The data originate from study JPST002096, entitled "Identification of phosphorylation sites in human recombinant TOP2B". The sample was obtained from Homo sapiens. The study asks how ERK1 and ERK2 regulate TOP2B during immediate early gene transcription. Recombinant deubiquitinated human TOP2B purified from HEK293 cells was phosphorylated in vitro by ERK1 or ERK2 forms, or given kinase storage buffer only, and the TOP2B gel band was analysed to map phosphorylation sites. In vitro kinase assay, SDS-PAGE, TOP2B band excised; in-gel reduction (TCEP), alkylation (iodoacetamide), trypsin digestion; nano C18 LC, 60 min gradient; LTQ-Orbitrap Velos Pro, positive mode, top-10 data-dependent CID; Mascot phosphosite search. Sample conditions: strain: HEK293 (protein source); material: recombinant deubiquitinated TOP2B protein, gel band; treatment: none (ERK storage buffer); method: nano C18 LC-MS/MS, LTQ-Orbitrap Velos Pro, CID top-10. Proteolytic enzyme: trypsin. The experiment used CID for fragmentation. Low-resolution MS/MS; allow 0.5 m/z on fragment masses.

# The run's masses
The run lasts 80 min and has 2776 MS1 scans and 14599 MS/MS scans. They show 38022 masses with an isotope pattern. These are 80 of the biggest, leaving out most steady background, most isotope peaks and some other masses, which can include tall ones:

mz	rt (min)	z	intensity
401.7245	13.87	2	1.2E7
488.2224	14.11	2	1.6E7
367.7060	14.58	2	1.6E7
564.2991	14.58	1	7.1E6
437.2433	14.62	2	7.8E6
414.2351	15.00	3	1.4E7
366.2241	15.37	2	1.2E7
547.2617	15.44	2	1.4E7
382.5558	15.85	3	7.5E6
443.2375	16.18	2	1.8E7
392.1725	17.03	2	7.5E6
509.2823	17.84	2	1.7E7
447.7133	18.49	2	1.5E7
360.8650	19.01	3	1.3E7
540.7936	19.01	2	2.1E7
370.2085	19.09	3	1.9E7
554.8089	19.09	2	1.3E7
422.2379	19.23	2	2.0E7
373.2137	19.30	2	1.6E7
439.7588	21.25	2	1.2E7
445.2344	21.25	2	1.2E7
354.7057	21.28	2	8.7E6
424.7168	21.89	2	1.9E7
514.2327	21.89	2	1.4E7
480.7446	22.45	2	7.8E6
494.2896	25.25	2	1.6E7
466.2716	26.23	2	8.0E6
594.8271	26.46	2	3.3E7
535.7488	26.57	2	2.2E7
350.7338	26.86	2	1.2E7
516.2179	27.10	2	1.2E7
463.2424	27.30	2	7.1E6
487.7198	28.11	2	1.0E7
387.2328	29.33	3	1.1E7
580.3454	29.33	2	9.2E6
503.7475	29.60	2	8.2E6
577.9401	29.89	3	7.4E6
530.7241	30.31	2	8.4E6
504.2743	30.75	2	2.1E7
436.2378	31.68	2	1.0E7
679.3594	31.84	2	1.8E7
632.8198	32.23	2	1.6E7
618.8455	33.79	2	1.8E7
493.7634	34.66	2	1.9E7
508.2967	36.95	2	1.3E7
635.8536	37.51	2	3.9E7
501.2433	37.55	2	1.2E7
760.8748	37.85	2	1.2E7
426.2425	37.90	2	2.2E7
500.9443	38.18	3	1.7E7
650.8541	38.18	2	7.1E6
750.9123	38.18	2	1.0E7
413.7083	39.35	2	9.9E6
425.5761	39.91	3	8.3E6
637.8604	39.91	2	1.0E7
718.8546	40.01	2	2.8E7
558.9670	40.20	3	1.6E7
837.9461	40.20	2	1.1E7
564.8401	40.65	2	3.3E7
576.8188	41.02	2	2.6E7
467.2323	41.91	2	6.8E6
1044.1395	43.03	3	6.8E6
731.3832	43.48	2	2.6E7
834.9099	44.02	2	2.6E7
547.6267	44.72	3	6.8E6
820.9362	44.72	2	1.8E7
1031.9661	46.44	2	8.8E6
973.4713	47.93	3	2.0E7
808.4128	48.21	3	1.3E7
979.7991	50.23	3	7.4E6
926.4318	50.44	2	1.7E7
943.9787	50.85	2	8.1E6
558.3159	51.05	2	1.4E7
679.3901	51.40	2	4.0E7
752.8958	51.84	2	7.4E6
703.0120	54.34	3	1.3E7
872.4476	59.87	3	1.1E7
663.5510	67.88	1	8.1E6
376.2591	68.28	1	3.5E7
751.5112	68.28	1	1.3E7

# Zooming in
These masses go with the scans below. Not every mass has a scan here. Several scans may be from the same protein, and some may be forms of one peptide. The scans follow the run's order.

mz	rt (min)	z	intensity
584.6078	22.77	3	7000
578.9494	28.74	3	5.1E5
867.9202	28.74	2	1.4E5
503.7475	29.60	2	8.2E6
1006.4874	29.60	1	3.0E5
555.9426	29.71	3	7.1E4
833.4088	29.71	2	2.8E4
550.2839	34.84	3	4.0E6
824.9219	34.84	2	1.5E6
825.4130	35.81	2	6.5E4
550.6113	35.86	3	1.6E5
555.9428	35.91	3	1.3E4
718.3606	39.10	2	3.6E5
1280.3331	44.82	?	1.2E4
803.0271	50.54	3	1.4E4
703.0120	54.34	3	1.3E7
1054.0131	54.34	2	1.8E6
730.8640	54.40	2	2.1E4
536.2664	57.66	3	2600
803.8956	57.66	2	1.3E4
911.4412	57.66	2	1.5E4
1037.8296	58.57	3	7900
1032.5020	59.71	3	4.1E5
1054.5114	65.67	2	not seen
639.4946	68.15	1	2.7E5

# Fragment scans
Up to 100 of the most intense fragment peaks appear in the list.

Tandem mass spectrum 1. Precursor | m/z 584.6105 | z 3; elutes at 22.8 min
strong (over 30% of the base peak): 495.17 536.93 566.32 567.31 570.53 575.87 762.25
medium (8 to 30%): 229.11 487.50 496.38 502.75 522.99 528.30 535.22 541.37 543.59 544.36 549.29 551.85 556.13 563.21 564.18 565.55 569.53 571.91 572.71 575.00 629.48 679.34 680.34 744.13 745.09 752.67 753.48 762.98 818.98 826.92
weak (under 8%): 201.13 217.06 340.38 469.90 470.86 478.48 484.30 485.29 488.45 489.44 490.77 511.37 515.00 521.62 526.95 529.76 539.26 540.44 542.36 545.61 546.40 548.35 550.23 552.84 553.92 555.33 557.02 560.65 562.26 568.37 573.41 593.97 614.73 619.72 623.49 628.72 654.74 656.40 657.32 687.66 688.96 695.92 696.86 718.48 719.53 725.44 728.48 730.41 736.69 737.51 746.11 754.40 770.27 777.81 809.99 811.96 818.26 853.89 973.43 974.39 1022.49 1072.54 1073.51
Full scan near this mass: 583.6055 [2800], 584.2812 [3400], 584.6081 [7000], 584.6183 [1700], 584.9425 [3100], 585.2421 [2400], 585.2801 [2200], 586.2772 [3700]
Peptide call: VESQ[Deamidated]EREDVLAGM[Oxidation]SGK
Confidence: likely
Runners-up: VESQEREDVLAGM[Oxidation]SGK via the M+1 peak [long shot]
The extra dalton could be deamidation or an isotope peak.
Peak labels, assuming the first:
495.17  y5
566.32  y6
679.34  y7
1022.49  y10
762.25  y14++
826.92  y15++
551.85  y15+++
229.11  b2
730.41  b6
974.39  b8
1073.51  b9
536.93  b9++
629.48  b11++
549.29  y6-NH3
753.48  y14-H2O++
556.13  b5-H2O
528.30  b9-H2O++
201.13  a2
502.75  y10-H2O++ or y14-H2O+++
567.31  y6 M+1
680.34  y7 M+1

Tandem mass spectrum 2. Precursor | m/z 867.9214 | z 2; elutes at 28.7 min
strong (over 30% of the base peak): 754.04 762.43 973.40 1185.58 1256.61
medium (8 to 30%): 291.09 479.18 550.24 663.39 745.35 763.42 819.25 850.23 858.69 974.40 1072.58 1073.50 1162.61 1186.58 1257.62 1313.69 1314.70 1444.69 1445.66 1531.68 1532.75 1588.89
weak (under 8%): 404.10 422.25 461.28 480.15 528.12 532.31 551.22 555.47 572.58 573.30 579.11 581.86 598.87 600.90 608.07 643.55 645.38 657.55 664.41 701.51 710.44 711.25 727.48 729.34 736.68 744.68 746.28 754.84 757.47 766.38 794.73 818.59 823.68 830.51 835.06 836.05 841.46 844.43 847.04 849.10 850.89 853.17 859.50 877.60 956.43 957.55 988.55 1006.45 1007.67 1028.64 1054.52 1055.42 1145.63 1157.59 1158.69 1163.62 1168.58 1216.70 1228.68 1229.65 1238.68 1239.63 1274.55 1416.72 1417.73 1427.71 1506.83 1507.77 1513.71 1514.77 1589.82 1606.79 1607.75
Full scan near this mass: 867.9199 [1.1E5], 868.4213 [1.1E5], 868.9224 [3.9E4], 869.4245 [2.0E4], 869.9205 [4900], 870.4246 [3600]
Peptide call: VESQEREDVLAGMSGK
Confidence: near certain
Peak labels:
291.09  y3
422.25  y4
479.18  y5
550.24  y6
663.39  y7
762.43  y8
877.60  y9
1006.45  y10
1162.61  y11
581.86  y11++
710.44  y13++
1506.83  y14
754.04  y14++
573.30  b5
729.34  b6
973.40  b8
1072.58  b9
1185.58  b10
1256.61  b11
1313.69  b12
1444.69  b13
1531.68  b14
1588.89  b15
461.28  y5-H2O
532.31  y6-H2O
645.38  y7-H2O
1274.55  y12-NH3
956.43  b8-NH3
1054.52  b9-H2O
1168.58  b10-NH3
1239.63  b11-NH3
1513.71  b14-H2O
1514.77  b14-NH3
1157.59  a10
1228.68  a11
1416.72  a13
858.69  p-H2O++
480.15  y5 M+1
551.22  y6 M+1
664.41  y7 M+1
763.42  y8 M+1
974.40  b8 M+1
1073.50  b9 M+1
1163.62  y11 M+1
1186.58  b10 M+1
1257.62  b11 M+1
1314.70  b12 M+1
1445.66  b13 M+1
1507.77  y14 M+1
1532.75  b14 M+1
1589.82  b15 M+1

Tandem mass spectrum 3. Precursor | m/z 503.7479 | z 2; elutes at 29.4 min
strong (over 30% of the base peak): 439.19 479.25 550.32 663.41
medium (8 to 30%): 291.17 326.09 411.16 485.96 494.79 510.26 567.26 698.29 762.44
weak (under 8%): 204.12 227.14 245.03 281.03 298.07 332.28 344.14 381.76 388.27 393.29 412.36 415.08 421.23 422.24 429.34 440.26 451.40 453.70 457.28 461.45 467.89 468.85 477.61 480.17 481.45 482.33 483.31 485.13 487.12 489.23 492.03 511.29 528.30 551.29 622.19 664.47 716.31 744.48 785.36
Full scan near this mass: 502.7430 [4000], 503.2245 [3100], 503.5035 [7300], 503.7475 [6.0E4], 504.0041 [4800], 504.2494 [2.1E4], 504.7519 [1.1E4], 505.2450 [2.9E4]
Against scan 2, this peptide measures about 728.35 Da lighter. Recurring here: scan 2's y3, y4, y5, y6, y7 and y8. Shifted by that mass: scan 2's b8 to 245.03 (b2 here), b9 to 344.14 (b3 here), b10 to 457.28 (b4 here), b11 to 528.30 (b5 here), b13 to 716.31 (b7 here).
Peptide call: EDVLAGMSGK
Confidence: near certain
Peak labels:
204.12  y2
291.17  y3
422.24  y4
479.25  y5
550.32  y6
663.41  y7
332.28  y7++
762.44  y8
381.76  y8++
245.03  b2
344.14  b3
457.28  b4
528.30  b5
716.31  b7
227.14  b2-H2O
326.09  b3-H2O
510.26  b5-H2O
567.26  b6-H2O
698.29  b7-H2O
785.36  b8-H2O
439.19  y9++ or b4-H2O
494.79  p-H2O++
480.17  y5 M+1
511.29  b5-H2O M+1
551.29  y6 M+1
664.47  y7 M+1

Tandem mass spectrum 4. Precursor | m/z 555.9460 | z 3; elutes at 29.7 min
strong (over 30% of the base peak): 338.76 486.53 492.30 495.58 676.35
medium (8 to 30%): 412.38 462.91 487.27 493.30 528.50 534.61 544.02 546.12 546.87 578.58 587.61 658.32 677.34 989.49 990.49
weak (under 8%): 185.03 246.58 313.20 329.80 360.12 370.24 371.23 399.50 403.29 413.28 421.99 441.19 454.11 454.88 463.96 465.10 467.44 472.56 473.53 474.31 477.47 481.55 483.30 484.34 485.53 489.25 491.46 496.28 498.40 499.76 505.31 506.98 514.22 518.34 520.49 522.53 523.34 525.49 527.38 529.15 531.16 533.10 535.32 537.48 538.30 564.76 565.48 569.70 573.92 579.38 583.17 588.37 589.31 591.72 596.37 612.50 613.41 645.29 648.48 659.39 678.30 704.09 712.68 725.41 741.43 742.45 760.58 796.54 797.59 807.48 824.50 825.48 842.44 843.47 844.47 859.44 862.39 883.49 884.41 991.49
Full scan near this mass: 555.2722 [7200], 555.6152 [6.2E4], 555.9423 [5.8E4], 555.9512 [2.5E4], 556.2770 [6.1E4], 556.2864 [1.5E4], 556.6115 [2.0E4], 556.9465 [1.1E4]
Peptide call: KLQ[Deamidated]LEETM[Oxidation]PSPYGR
Confidence: very likely
Runners-up: KLQLEETM[Oxidation]PSPYGR via the M+1 peak [long shot]
The extra dalton could be deamidation or an isotope peak.
Peak labels, assuming the first:
492.30  y4
676.35  y6
338.76  y6++
412.38  y7++
462.91  y8++
527.38  y9++
648.48  y11++
613.41  b5
742.45  b6
843.47  b7
990.49  b8
495.58  b8++
587.61  b10++
658.32  y6-H2O
493.30  y4 M+1
677.34  y6 M+1
844.47  b7 M+1
991.49  b8 M+1

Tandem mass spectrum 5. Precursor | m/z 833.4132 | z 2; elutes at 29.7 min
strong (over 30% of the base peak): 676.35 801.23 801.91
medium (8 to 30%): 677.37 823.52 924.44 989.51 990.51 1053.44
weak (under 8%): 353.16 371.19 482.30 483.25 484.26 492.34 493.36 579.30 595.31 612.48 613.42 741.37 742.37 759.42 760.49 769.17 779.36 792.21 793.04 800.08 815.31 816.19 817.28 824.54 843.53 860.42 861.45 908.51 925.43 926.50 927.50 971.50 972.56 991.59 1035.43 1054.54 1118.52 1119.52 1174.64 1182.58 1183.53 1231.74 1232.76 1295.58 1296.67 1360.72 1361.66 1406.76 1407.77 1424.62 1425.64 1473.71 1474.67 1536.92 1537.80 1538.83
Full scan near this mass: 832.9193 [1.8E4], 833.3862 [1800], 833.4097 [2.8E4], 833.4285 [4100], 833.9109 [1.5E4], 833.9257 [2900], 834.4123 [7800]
Same neutral mass as scan 4, in a different charge state and at about the same time. The peaks in common include scan 4's b5, b6, b8, y4 and y6.
Peptide call: KLQ[Deamidated]LEETM[Oxidation]PSPYGR
Confidence: near certain
Peak labels:
492.34  y4
579.30  y5
676.35  y6
823.52  y7
924.44  y8
1053.44  y9
1182.58  y10
1295.58  y11
1424.62  y12
1537.80  y13
613.42  b5
742.37  b6
990.51  b8
1174.64  b10
972.56  b8-H2O
1473.71  b13-H2O
493.36  y4 M+1
677.37  y6 M+1
925.43  y8 M+1
991.59  b8 M+1
1054.54  y9 M+1
1183.53  y10 M+1
1296.67  y11 M+1
1425.64  y12 M+1
1538.83  y13 M+1

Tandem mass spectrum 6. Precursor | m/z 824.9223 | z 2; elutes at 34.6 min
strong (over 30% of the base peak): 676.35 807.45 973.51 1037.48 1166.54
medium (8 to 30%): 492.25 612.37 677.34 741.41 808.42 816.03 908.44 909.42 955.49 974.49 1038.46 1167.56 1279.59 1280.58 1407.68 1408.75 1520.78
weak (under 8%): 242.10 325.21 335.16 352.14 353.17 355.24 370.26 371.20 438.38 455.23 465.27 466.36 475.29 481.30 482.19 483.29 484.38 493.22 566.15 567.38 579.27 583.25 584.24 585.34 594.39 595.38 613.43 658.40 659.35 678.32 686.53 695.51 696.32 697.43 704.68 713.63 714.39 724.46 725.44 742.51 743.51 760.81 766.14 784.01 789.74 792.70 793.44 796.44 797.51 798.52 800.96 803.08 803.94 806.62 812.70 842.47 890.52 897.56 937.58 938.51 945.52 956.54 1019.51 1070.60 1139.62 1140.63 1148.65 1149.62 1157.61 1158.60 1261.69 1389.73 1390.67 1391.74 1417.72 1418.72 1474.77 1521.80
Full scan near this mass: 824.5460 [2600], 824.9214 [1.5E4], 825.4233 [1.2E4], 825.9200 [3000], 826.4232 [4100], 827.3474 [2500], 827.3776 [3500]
Against scan 5, this peptide measures about 16.98 Da lighter. Recurring here: scan 5's y4, y5 and y6. Moved by the same mass: that scan's b8 to 973.51, b10 to 1157.61, y12 to 1407.68, y13 to 1520.78.
Peptide call: KLQLEETMPSPYGR
Confidence: near certain
Peak labels:
492.25  y4
579.27  y5
676.35  y6
807.45  y7
908.44  y8
1037.48  y9
1166.54  y10
1279.59  y11
1407.68  y12
1520.78  y13
760.81  y13++
370.26  b3
483.29  b4
612.37  b5
741.41  b6
842.47  b7
973.51  b8
1070.60  b9
1157.61  b10
1417.72  b12
1474.77  b13
658.40  y6-H2O
659.35  y6-NH3
1019.51  y9-H2O
1148.65  y10-H2O
1390.67  y12-NH3
352.14  b3-H2O
353.17  b3-NH3
465.27  b4-H2O
594.39  b5-H2O
595.38  b5-NH3
724.46  b6-NH3
955.49  b8-H2O
1140.63  b10-NH3
816.03  p-H2O++
484.38  b4 M+1
493.22  y4 M+1
613.43  b5 M+1
677.34  y6 M+1
725.44  b6-NH3 M+1
742.51  b6 M+1
808.42  y7 M+1
909.42  y8 M+1
974.49  b8 M+1
1038.46  y9 M+1
1149.62  y10-H2O M+1
1158.60  b10 M+1
1167.56  y10 M+1
1280.58  y11 M+1
1391.74  y12-NH3 M+1
1408.75  y12 M+1
1521.80  y13 M+1

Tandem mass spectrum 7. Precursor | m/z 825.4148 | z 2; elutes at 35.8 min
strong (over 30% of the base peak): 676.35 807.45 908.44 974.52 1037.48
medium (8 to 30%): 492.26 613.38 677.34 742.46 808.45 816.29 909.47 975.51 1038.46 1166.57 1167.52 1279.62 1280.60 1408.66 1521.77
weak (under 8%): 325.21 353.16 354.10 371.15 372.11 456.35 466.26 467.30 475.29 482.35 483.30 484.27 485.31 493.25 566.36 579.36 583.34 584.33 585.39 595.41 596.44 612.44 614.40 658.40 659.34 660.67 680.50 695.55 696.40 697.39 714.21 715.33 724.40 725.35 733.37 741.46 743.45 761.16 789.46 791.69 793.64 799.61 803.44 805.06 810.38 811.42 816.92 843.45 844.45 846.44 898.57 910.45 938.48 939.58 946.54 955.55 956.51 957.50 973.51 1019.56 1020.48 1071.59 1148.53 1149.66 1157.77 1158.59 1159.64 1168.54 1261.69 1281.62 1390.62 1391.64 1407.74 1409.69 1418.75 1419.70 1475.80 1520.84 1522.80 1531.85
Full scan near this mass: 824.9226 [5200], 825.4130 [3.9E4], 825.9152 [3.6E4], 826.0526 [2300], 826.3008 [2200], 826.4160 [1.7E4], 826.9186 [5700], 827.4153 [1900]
Relative to scan 6, the neutral mass is about 0.99 Da heavier. Shared peaks include scan 6's y4, y5, y6, y7, y8, y9, y10 and y11.
Peptide call: KLQ[Deamidated]LEETMPSPYGR
Confidence: near certain
Peak labels:
492.26  y4
579.36  y5
676.35  y6
807.45  y7
908.44  y8
1037.48  y9
1166.57  y10
1279.62  y11
1408.66  y12
1521.77  y13
371.15  b3
484.27  b4
613.38  b5
742.46  b6
843.45  b7
974.52  b8
1158.59  b10
1418.75  b12
658.40  y6-H2O
1019.56  y9-H2O
1148.53  y10-H2O
1390.62  y12-H2O
1391.64  y12-NH3
353.16  b3-H2O
724.40  b6-H2O
956.51  b8-H2O
946.54  a8
816.29  p-H2O++
354.10  b3-H2O M+1
485.31  b4 M+1
493.25  y4 M+1
614.40  b5 M+1
677.34  y6 M+1
743.45  b6 M+1
808.45  y7 M+1
844.45  b7 M+1
909.47  y8 M+1
975.51  b8 M+1
1038.46  y9 M+1
1149.66  y10-H2O M+1
1159.64  b10 M+1
1167.52  y10 M+1
1280.60  y11 M+1
1409.69  y12 M+1
1419.70  b12 M+1
1522.80  y13 M+1

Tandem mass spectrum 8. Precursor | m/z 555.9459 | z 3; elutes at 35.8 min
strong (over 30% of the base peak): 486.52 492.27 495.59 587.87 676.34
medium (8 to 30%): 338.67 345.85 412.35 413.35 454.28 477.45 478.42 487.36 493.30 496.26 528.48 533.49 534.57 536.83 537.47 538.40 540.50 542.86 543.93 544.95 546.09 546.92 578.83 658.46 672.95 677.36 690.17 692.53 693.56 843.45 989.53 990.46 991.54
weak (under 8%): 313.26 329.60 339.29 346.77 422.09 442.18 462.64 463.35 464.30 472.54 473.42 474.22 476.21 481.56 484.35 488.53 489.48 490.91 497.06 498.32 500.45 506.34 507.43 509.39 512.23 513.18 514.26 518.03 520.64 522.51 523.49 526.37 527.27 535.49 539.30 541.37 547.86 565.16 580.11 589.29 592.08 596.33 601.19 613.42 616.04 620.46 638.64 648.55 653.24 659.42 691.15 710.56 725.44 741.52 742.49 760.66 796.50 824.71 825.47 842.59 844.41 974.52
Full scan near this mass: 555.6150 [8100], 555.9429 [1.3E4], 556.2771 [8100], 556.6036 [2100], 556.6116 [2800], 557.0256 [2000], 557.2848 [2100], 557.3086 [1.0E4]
The same precursor as scan 4, but 6 min later. The peaks in common include scan 4's b7, b8, b8++, b10++, y4, y6, y6++ and y7++.
Peptide call: KLQ[Deamidated]LEETM[Oxidation]PSPYGR
Confidence: very likely
Peak labels:
492.27  y4
676.34  y6
338.67  y6++
412.35  y7++
484.35  b4
613.42  b5
742.49  b6
843.45  b7
990.46  b8
495.59  b8++
587.87  b10++
578.83  b10-H2O++
493.30  y4 M+1
677.36  y6 M+1
844.41  b7 M+1
991.54  b8 M+1

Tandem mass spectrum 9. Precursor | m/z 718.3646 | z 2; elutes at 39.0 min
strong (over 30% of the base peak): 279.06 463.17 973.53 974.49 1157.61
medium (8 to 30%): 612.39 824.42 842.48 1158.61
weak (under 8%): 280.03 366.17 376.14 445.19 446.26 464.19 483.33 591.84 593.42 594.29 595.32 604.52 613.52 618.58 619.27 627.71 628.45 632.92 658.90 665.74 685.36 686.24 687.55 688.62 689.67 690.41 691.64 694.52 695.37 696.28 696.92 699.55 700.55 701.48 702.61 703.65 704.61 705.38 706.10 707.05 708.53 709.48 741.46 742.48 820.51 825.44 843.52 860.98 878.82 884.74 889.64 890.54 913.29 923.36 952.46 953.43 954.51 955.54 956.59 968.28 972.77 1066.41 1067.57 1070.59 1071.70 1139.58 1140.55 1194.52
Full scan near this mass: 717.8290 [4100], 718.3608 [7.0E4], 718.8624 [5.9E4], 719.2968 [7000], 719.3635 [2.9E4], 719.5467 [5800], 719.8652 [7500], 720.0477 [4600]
Relative to scan 6, the neutral mass is about 213.12 Da lighter. Shared peaks include that scan's b4, b5, b6, b7, b8, b9 and b10. Moved by the same mass: scan 6's y4 to 279.06 (y2 here), y5 to 366.17 (y3 here), y6 to 463.17 (y4 here), y8 to 695.37 (y6 here), y9 to 824.42 (y7 here).
Peptide call: KLQLEETMPSPY
Confidence: near certain
Peak labels:
279.06  y2
366.17  y3
463.17  y4
695.37  y6
824.42  y7
953.43  y8
1066.41  y9
483.33  b4
612.39  b5
741.46  b6
842.48  b7
973.53  b8
1070.59  b9
1157.61  b10
445.19  y4-H2O
955.54  b8-H2O
1139.58  b10-H2O
446.26  y4-H2O M+1
464.19  y4 M+1
613.52  b5 M+1
696.28  y6 M+1
742.48  b6 M+1
843.52  b7 M+1
954.51  y8 M+1
974.49  b8 M+1
1067.57  y9 M+1
1071.70  b9 M+1
1158.61  b10 M+1

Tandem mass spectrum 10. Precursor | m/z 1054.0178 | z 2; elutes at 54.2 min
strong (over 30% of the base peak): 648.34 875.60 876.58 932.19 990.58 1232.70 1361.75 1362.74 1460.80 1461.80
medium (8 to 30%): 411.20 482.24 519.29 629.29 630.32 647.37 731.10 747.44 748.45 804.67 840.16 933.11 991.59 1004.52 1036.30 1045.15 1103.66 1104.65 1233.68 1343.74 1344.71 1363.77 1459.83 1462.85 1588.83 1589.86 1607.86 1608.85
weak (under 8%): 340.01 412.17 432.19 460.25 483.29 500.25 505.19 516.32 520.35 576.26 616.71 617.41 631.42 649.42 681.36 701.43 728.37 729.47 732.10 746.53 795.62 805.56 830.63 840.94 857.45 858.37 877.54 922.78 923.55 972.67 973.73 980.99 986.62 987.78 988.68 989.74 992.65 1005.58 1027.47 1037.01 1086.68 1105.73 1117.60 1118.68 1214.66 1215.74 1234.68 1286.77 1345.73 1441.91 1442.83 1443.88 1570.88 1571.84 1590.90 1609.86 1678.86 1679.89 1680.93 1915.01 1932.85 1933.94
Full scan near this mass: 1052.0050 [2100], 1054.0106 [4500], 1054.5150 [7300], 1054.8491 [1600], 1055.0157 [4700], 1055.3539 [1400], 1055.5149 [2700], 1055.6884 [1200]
Peptide call: EDLAAFVEELDKVESQER
Confidence: near certain
Peak labels:
432.19  y3
519.29  y4
648.34  y5
747.44  y6
990.58  y8
1103.66  y9
1232.70  y10
1361.75  y11
681.36  y11++
1460.80  y12
731.10  y12++
1607.86  y13
804.67  y13++
1678.86  y14
840.16  y14++
932.19  y16++
989.74  y17++
500.25  b5
647.37  b6
746.53  b7
1004.52  b9
1117.60  b10
1459.83  b13
1588.83  b14
1932.85  b17
1086.68  y9-NH3
1589.86  y13-H2O
411.20  b4-H2O
482.24  b5-H2O
629.29  b6-H2O
728.37  b7-H2O
986.62  b9-H2O
1441.91  b13-H2O
1570.88  b14-H2O
1915.01  b17-H2O
875.60  y7 or y15++
1343.74  b12-NH3 or y11-H2O
1045.15  p-H2O++
412.17  b4-H2O M+1
520.35  y4 M+1
649.42  y5 M+1
748.45  y6 M+1
991.59  y8 M+1
1005.58  b9 M+1
1104.65  y9 M+1
1118.68  b10 M+1
1233.68  y10 M+1
1362.74  y11 M+1
1461.80  y12 M+1
1608.85  y13 M+1
1679.89  y14 M+1
1933.94  b17 M+1

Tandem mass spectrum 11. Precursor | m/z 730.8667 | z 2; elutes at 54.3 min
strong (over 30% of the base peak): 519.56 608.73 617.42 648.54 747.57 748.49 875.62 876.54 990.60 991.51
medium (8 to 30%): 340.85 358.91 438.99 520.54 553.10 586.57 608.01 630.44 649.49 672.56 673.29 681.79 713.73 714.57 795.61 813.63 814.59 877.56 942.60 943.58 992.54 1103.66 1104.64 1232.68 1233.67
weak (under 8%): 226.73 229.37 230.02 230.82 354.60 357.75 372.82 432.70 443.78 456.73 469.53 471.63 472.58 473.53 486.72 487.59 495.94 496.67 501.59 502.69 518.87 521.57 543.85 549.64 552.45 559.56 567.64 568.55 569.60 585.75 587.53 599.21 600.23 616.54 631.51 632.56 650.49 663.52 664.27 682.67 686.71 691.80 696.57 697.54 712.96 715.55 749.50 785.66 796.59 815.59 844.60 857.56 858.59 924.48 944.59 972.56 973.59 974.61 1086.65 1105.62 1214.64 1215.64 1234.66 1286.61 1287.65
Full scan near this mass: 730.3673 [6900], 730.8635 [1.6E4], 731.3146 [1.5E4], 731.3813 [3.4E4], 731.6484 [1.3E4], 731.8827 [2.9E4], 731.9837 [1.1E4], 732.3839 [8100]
Against scan 10, the neutral mass is about 646.30 Da lighter. Shared peaks include that scan's y4, y5, y6, y8, y9, y10 and y11++. Moved by the same mass: that scan's b13 to 813.63 (b7 here), b14 to 942.60 (b8 here).
Peptide call: VEELDKVESQER
Confidence: near certain
Peak labels:
519.56  y4
648.54  y5
747.57  y6
875.62  y7
990.60  y8
1103.66  y9
1232.68  y10
681.79  y11++
229.37  b2
586.57  b5
714.57  b6
813.63  b7
942.60  b8
630.44  y5-H2O
857.56  y7-H2O
858.59  y7-NH3
972.56  y8-H2O
973.59  y8-NH3
1086.65  y9-NH3
608.01  y10-H2O++
672.56  y11-H2O++
696.57  b6-H2O
795.61  b7-H2O
520.54  y4 M+1
587.53  b5 M+1
649.49  y5 M+1
715.55  b6 M+1
748.49  y6 M+1
814.59  b7 M+1
876.54  y7 M+1
943.58  b8 M+1
974.61  y8-NH3 M+1
991.51  y8 M+1
1104.64  y9 M+1
1233.67  y10 M+1

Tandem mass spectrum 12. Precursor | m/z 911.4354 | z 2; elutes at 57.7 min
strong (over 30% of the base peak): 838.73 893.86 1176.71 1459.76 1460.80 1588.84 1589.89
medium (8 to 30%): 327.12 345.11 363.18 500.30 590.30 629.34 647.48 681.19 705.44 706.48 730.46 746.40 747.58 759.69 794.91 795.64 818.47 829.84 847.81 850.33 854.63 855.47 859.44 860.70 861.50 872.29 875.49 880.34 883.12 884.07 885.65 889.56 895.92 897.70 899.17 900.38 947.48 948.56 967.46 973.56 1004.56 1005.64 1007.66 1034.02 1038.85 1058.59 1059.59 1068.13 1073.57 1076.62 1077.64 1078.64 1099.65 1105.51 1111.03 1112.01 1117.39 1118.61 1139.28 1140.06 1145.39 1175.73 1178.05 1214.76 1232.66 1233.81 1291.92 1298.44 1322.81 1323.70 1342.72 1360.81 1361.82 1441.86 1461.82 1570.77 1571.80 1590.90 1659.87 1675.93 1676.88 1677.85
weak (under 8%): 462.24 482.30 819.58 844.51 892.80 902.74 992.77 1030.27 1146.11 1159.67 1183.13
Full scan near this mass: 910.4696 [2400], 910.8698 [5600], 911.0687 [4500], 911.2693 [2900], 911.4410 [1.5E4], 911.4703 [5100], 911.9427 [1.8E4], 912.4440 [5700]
Against scan 10, the neutral mass is about 285.16 Da lighter. Recurring here: scan 10's b5, b6, b7, b9, b13 and b14. Moved by the same mass: that scan's y5 to 363.18 (y3 here), y6 to 462.24 (y4 here), y8 to 705.44 (y6 here), y9 to 818.47 (y7 here), y10 to 947.48 (y8 here).
Peptide call: EDLAAFVEELDKVESQ
Confidence: near certain
Peak labels:
363.18  y3
462.24  y4
590.30  y5
705.44  y6
818.47  y7
947.48  y8
1076.62  y9
1175.73  y10
1322.81  y11
500.30  b5
647.48  b6
746.40  b7
875.49  b8
1004.56  b9
1232.66  b11
1360.81  b12
1459.76  b13
1588.84  b14
1675.93  b15
838.73  b15++
1058.59  y9-H2O
1059.59  y9-NH3
482.30  b5-H2O
629.34  b6-H2O
1099.65  b10-H2O
1342.72  b12-H2O
1441.86  b13-H2O
1570.77  b14-H2O
902.74  p-H2O++
706.48  y6 M+1
747.58  b7 M+1
819.58  y7 M+1
948.56  y8 M+1
1077.64  y9 M+1
1323.70  y11 M+1
1361.82  b12 M+1
1460.80  b13 M+1
1589.89  b14 M+1
1676.88  b15 M+1

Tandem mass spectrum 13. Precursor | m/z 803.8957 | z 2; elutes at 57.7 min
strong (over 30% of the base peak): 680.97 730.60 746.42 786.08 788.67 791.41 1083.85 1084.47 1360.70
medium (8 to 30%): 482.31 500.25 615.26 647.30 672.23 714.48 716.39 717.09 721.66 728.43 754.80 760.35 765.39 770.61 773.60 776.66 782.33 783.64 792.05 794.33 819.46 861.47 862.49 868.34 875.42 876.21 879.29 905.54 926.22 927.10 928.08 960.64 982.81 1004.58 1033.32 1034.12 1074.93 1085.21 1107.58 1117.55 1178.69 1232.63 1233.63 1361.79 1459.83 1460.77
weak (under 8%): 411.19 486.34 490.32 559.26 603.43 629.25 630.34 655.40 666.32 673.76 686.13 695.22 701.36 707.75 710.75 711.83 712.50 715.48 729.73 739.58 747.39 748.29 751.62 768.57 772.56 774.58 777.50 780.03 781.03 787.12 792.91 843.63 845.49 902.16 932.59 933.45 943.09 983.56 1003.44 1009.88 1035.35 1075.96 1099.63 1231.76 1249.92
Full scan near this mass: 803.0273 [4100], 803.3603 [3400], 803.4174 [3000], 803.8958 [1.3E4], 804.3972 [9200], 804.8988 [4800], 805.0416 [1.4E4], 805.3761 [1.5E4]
Compared with scan 12, this peptide measures about 215.08 Da lighter. The two peak together, so the shorter may have broken off the longer in the ion source. Recurring here: scan 12's b5, b6, b7, b8, b9, b11, b12 and b13. Shifted by that mass: that scan's y6 to 490.32 (y4 here), y7 to 603.43 (y5 here), y9 to 861.47 (y7 here), y10 to 960.64 (y8 here), y11 to 1107.58 (y9 here).
Peptide call: EDLAAFVEELDKVE
Confidence: near certain
Peak labels:
490.32  y4
603.43  y5
861.47  y7
960.64  y8
1107.58  y9
1178.69  y10
739.58  y13++
500.25  b5
647.30  b6
746.42  b7
875.42  b8
1004.58  b9
1117.55  b10
1232.63  b11
1360.70  b12
680.97  b12++
1459.83  b13
411.19  b4-H2O
482.31  b5-H2O
629.25  b6-H2O
728.43  b7-H2O
1099.63  b10-H2O
730.60  b13++ or y13-H2O++
747.39  b7 M+1
862.49  y7 M+1
1233.63  b11 M+1
1361.79  b12 M+1

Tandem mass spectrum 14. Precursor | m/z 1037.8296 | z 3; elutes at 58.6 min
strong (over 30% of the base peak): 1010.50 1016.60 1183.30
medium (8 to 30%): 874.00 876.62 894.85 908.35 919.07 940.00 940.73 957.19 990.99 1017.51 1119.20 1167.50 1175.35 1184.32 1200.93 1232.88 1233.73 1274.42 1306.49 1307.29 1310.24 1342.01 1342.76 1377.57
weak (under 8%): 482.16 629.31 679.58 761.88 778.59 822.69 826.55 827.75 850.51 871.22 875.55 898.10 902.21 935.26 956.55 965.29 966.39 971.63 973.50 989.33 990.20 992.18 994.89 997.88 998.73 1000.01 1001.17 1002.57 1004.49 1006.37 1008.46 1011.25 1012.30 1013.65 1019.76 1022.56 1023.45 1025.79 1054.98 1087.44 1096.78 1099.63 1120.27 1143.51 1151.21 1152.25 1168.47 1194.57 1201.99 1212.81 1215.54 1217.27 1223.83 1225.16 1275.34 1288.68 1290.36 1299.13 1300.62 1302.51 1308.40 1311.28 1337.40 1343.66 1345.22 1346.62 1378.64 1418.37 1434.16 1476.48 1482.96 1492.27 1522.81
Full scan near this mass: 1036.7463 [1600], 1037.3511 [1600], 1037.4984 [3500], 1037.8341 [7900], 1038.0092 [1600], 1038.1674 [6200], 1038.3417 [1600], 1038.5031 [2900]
Peptide call: no confident match

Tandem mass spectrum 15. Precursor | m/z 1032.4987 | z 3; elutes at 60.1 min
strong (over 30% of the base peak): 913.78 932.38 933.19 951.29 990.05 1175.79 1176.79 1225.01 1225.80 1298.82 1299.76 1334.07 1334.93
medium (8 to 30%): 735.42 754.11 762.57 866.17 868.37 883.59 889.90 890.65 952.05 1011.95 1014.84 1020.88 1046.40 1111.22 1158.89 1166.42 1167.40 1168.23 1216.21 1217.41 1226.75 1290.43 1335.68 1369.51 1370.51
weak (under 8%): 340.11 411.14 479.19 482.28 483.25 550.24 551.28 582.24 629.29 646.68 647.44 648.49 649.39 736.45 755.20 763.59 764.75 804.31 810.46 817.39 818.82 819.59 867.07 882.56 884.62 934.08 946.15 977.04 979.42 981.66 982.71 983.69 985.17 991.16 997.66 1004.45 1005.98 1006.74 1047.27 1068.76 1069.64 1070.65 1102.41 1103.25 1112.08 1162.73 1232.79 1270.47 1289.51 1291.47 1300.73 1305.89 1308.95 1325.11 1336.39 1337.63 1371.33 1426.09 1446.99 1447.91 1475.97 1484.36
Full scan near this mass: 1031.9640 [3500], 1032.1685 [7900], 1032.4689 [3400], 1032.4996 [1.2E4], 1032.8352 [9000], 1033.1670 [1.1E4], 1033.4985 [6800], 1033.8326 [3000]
Relative to scan 10, this peptide measures about 988.45 Da heavier. Recurring here: that scan's b6 and b9. Moved by the same mass, divided by the ion's charge: scan 10's y11++ to 1175.79 (y21++ here), y12++ to 1225.01 (y22++ here), y13++ to 1298.82 (y23++ here), y14++ to 1334.07 (y24++ here).
Peptide call: EDLAAFVEELDKVESQ[Deamidated]EREDVLAGMSGK
Confidence: very likely
Peak labels:
479.19  y5
550.24  y6
762.57  y8
1162.73  y11
754.11  y14++
868.37  y16++
932.38  y17++
990.05  y18++
1046.40  y19++
1111.22  y20++
1175.79  y21++
1225.01  y22++
1298.82  y23++
866.17  y23+++
1334.07  y24++
889.90  y24+++
1369.51  y25++
913.78  y25+++
951.29  y26+++
647.44  b6
1004.45  b9
1167.40  b20++
1337.63  b24++
1216.21  y22-H2O++
340.11  b3-H2O
482.28  b5-H2O
629.29  b6-H2O
1158.89  b20-H2O++ or b20-NH3++
551.28  y6 M+1
763.59  y8 M+1

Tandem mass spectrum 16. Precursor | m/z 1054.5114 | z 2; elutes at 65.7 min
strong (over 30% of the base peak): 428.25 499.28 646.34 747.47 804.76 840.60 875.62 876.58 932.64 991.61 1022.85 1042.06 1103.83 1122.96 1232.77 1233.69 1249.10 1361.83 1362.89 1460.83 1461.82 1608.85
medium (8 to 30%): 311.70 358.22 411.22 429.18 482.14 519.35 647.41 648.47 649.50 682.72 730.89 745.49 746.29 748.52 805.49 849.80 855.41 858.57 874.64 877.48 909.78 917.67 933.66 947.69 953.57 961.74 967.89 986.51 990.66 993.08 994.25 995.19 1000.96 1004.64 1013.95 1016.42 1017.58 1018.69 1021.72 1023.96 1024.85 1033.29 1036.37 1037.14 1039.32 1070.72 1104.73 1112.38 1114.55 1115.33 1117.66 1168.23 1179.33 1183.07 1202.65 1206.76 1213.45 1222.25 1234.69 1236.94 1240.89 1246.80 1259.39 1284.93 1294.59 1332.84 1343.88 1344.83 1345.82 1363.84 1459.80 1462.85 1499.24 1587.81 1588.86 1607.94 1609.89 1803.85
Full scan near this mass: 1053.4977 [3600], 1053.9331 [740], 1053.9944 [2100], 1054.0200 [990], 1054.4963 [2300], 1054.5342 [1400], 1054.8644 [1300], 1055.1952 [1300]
Against scan 10, the neutral mass is about 0.99 Da heavier. Recurring here: that scan's b6, b9, b10, b13, b14, y14++ and y16++.
Peptide call: EDLAAFVEELDKVESQ[Deamidated]ER
Confidence: very likely
Peak labels:
748.52  y6
991.61  y8
1233.69  y10
1362.89  y11
1461.82  y12
1608.85  y13
840.60  y14++
932.64  y16++
358.22  b3
647.41  b6
875.62  b8
1004.64  b9
1117.66  b10
1232.77  b11
1459.80  b13
1588.86  b14
858.57  y7-H2O
411.22  b4-H2O
986.51  b9-H2O
1332.84  a12
1234.69  y10 M+1
1363.84  y11 M+1
1462.85  y12 M+1
1609.89  y13 M+1

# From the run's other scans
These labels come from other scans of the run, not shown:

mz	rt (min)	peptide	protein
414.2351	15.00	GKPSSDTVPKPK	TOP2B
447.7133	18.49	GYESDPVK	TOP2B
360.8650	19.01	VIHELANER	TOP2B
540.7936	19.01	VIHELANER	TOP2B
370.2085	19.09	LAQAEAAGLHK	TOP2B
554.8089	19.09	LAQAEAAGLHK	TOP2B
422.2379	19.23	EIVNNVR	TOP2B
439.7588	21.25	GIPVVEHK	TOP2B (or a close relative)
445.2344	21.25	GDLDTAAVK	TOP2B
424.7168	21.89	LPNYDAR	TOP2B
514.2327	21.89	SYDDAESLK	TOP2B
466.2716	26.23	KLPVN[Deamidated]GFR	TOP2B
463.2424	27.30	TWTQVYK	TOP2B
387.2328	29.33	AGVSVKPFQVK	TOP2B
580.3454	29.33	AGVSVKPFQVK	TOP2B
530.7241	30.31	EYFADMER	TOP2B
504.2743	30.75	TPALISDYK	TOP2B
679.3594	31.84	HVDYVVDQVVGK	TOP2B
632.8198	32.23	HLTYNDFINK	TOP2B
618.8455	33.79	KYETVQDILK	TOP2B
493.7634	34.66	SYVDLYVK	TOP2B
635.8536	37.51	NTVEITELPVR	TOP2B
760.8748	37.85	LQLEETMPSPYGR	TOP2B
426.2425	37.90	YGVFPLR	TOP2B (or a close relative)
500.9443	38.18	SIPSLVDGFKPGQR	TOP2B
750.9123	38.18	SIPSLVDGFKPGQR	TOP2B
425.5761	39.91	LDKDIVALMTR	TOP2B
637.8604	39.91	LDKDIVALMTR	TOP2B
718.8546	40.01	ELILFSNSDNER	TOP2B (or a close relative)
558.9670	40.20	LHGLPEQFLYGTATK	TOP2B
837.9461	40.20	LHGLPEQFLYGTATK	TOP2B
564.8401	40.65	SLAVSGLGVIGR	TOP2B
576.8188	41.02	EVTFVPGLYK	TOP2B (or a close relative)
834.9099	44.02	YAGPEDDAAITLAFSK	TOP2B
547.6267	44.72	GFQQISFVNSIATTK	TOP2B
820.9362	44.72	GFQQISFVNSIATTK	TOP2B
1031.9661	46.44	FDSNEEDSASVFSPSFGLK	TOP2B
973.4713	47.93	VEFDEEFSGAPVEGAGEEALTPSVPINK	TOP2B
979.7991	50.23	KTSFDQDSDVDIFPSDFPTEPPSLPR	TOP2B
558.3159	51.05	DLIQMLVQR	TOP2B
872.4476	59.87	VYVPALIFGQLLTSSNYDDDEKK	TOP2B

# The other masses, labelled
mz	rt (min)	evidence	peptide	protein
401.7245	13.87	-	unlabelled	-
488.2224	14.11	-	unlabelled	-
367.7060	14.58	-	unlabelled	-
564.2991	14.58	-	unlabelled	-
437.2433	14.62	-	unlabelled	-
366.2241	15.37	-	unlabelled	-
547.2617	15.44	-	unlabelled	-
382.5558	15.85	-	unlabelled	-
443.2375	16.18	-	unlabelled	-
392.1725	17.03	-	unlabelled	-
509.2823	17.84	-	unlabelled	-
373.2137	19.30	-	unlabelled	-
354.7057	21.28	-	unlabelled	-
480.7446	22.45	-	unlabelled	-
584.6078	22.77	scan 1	VESQ[Deamidated]EREDVLAGM[Oxidation]SGK (uncertain)	TOP2B, if the peptide is right
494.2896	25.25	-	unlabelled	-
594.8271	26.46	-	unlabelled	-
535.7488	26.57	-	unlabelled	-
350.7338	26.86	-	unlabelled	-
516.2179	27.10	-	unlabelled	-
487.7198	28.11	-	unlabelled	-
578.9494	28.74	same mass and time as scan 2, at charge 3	VESQEREDVLAGMSGK	TOP2B
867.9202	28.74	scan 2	VESQEREDVLAGMSGK	TOP2B
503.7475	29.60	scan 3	EDVLAGMSGK	TOP2B
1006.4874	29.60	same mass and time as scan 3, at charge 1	EDVLAGMSGK	TOP2B
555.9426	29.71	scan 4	KLQ[Deamidated]LEETM[Oxidation]PSPYGR	TOP2B
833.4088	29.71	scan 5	KLQ[Deamidated]LEETM[Oxidation]PSPYGR	TOP2B
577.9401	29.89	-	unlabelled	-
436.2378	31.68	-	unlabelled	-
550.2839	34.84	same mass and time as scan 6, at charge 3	KLQLEETMPSPYGR	TOP2B
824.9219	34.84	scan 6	KLQLEETMPSPYGR	TOP2B
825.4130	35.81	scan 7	KLQ[Deamidated]LEETMPSPYGR	TOP2B
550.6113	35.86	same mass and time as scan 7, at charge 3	KLQ[Deamidated]LEETMPSPYGR	TOP2B
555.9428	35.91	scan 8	KLQ[Deamidated]LEETM[Oxidation]PSPYGR	TOP2B
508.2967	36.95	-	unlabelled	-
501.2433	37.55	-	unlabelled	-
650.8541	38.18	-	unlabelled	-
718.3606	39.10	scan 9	KLQLEETMPSPY	TOP2B
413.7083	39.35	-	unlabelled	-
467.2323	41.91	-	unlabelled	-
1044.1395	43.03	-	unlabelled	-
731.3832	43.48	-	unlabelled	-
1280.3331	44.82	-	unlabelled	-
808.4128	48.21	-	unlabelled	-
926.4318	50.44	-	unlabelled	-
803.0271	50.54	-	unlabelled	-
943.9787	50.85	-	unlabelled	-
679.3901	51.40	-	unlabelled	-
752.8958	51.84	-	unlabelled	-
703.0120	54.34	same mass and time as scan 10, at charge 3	EDLAAFVEELDKVESQER	TOP2B
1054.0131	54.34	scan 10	EDLAAFVEELDKVESQER	TOP2B
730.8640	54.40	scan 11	VEELDKVESQER	TOP2B
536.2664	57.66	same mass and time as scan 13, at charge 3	EDLAAFVEELDKVE	TOP2B
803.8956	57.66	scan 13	EDLAAFVEELDKVE	TOP2B
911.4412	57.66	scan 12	EDLAAFVEELDKVESQ	TOP2B
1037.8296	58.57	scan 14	unlabelled	-
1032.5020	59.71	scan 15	EDLAAFVEELDKVESQ[Deamidated]EREDVLAGMSGK	TOP2B
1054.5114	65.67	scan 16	EDLAAFVEELDKVESQ[Deamidated]ER	TOP2B
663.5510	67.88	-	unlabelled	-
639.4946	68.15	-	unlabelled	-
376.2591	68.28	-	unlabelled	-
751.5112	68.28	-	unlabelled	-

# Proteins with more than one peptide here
- Scans 2, 3, 4, 5, 6, 7, 8, 9, 10, 11, 12, 13, 15 and 16: 9 peptides of DNA topoisomerase 2-beta (TOP2B, Q02880). These scans cover residues 1187-1214 and 1227-1240 of its 1626 residues. Scan 1 may belong here too.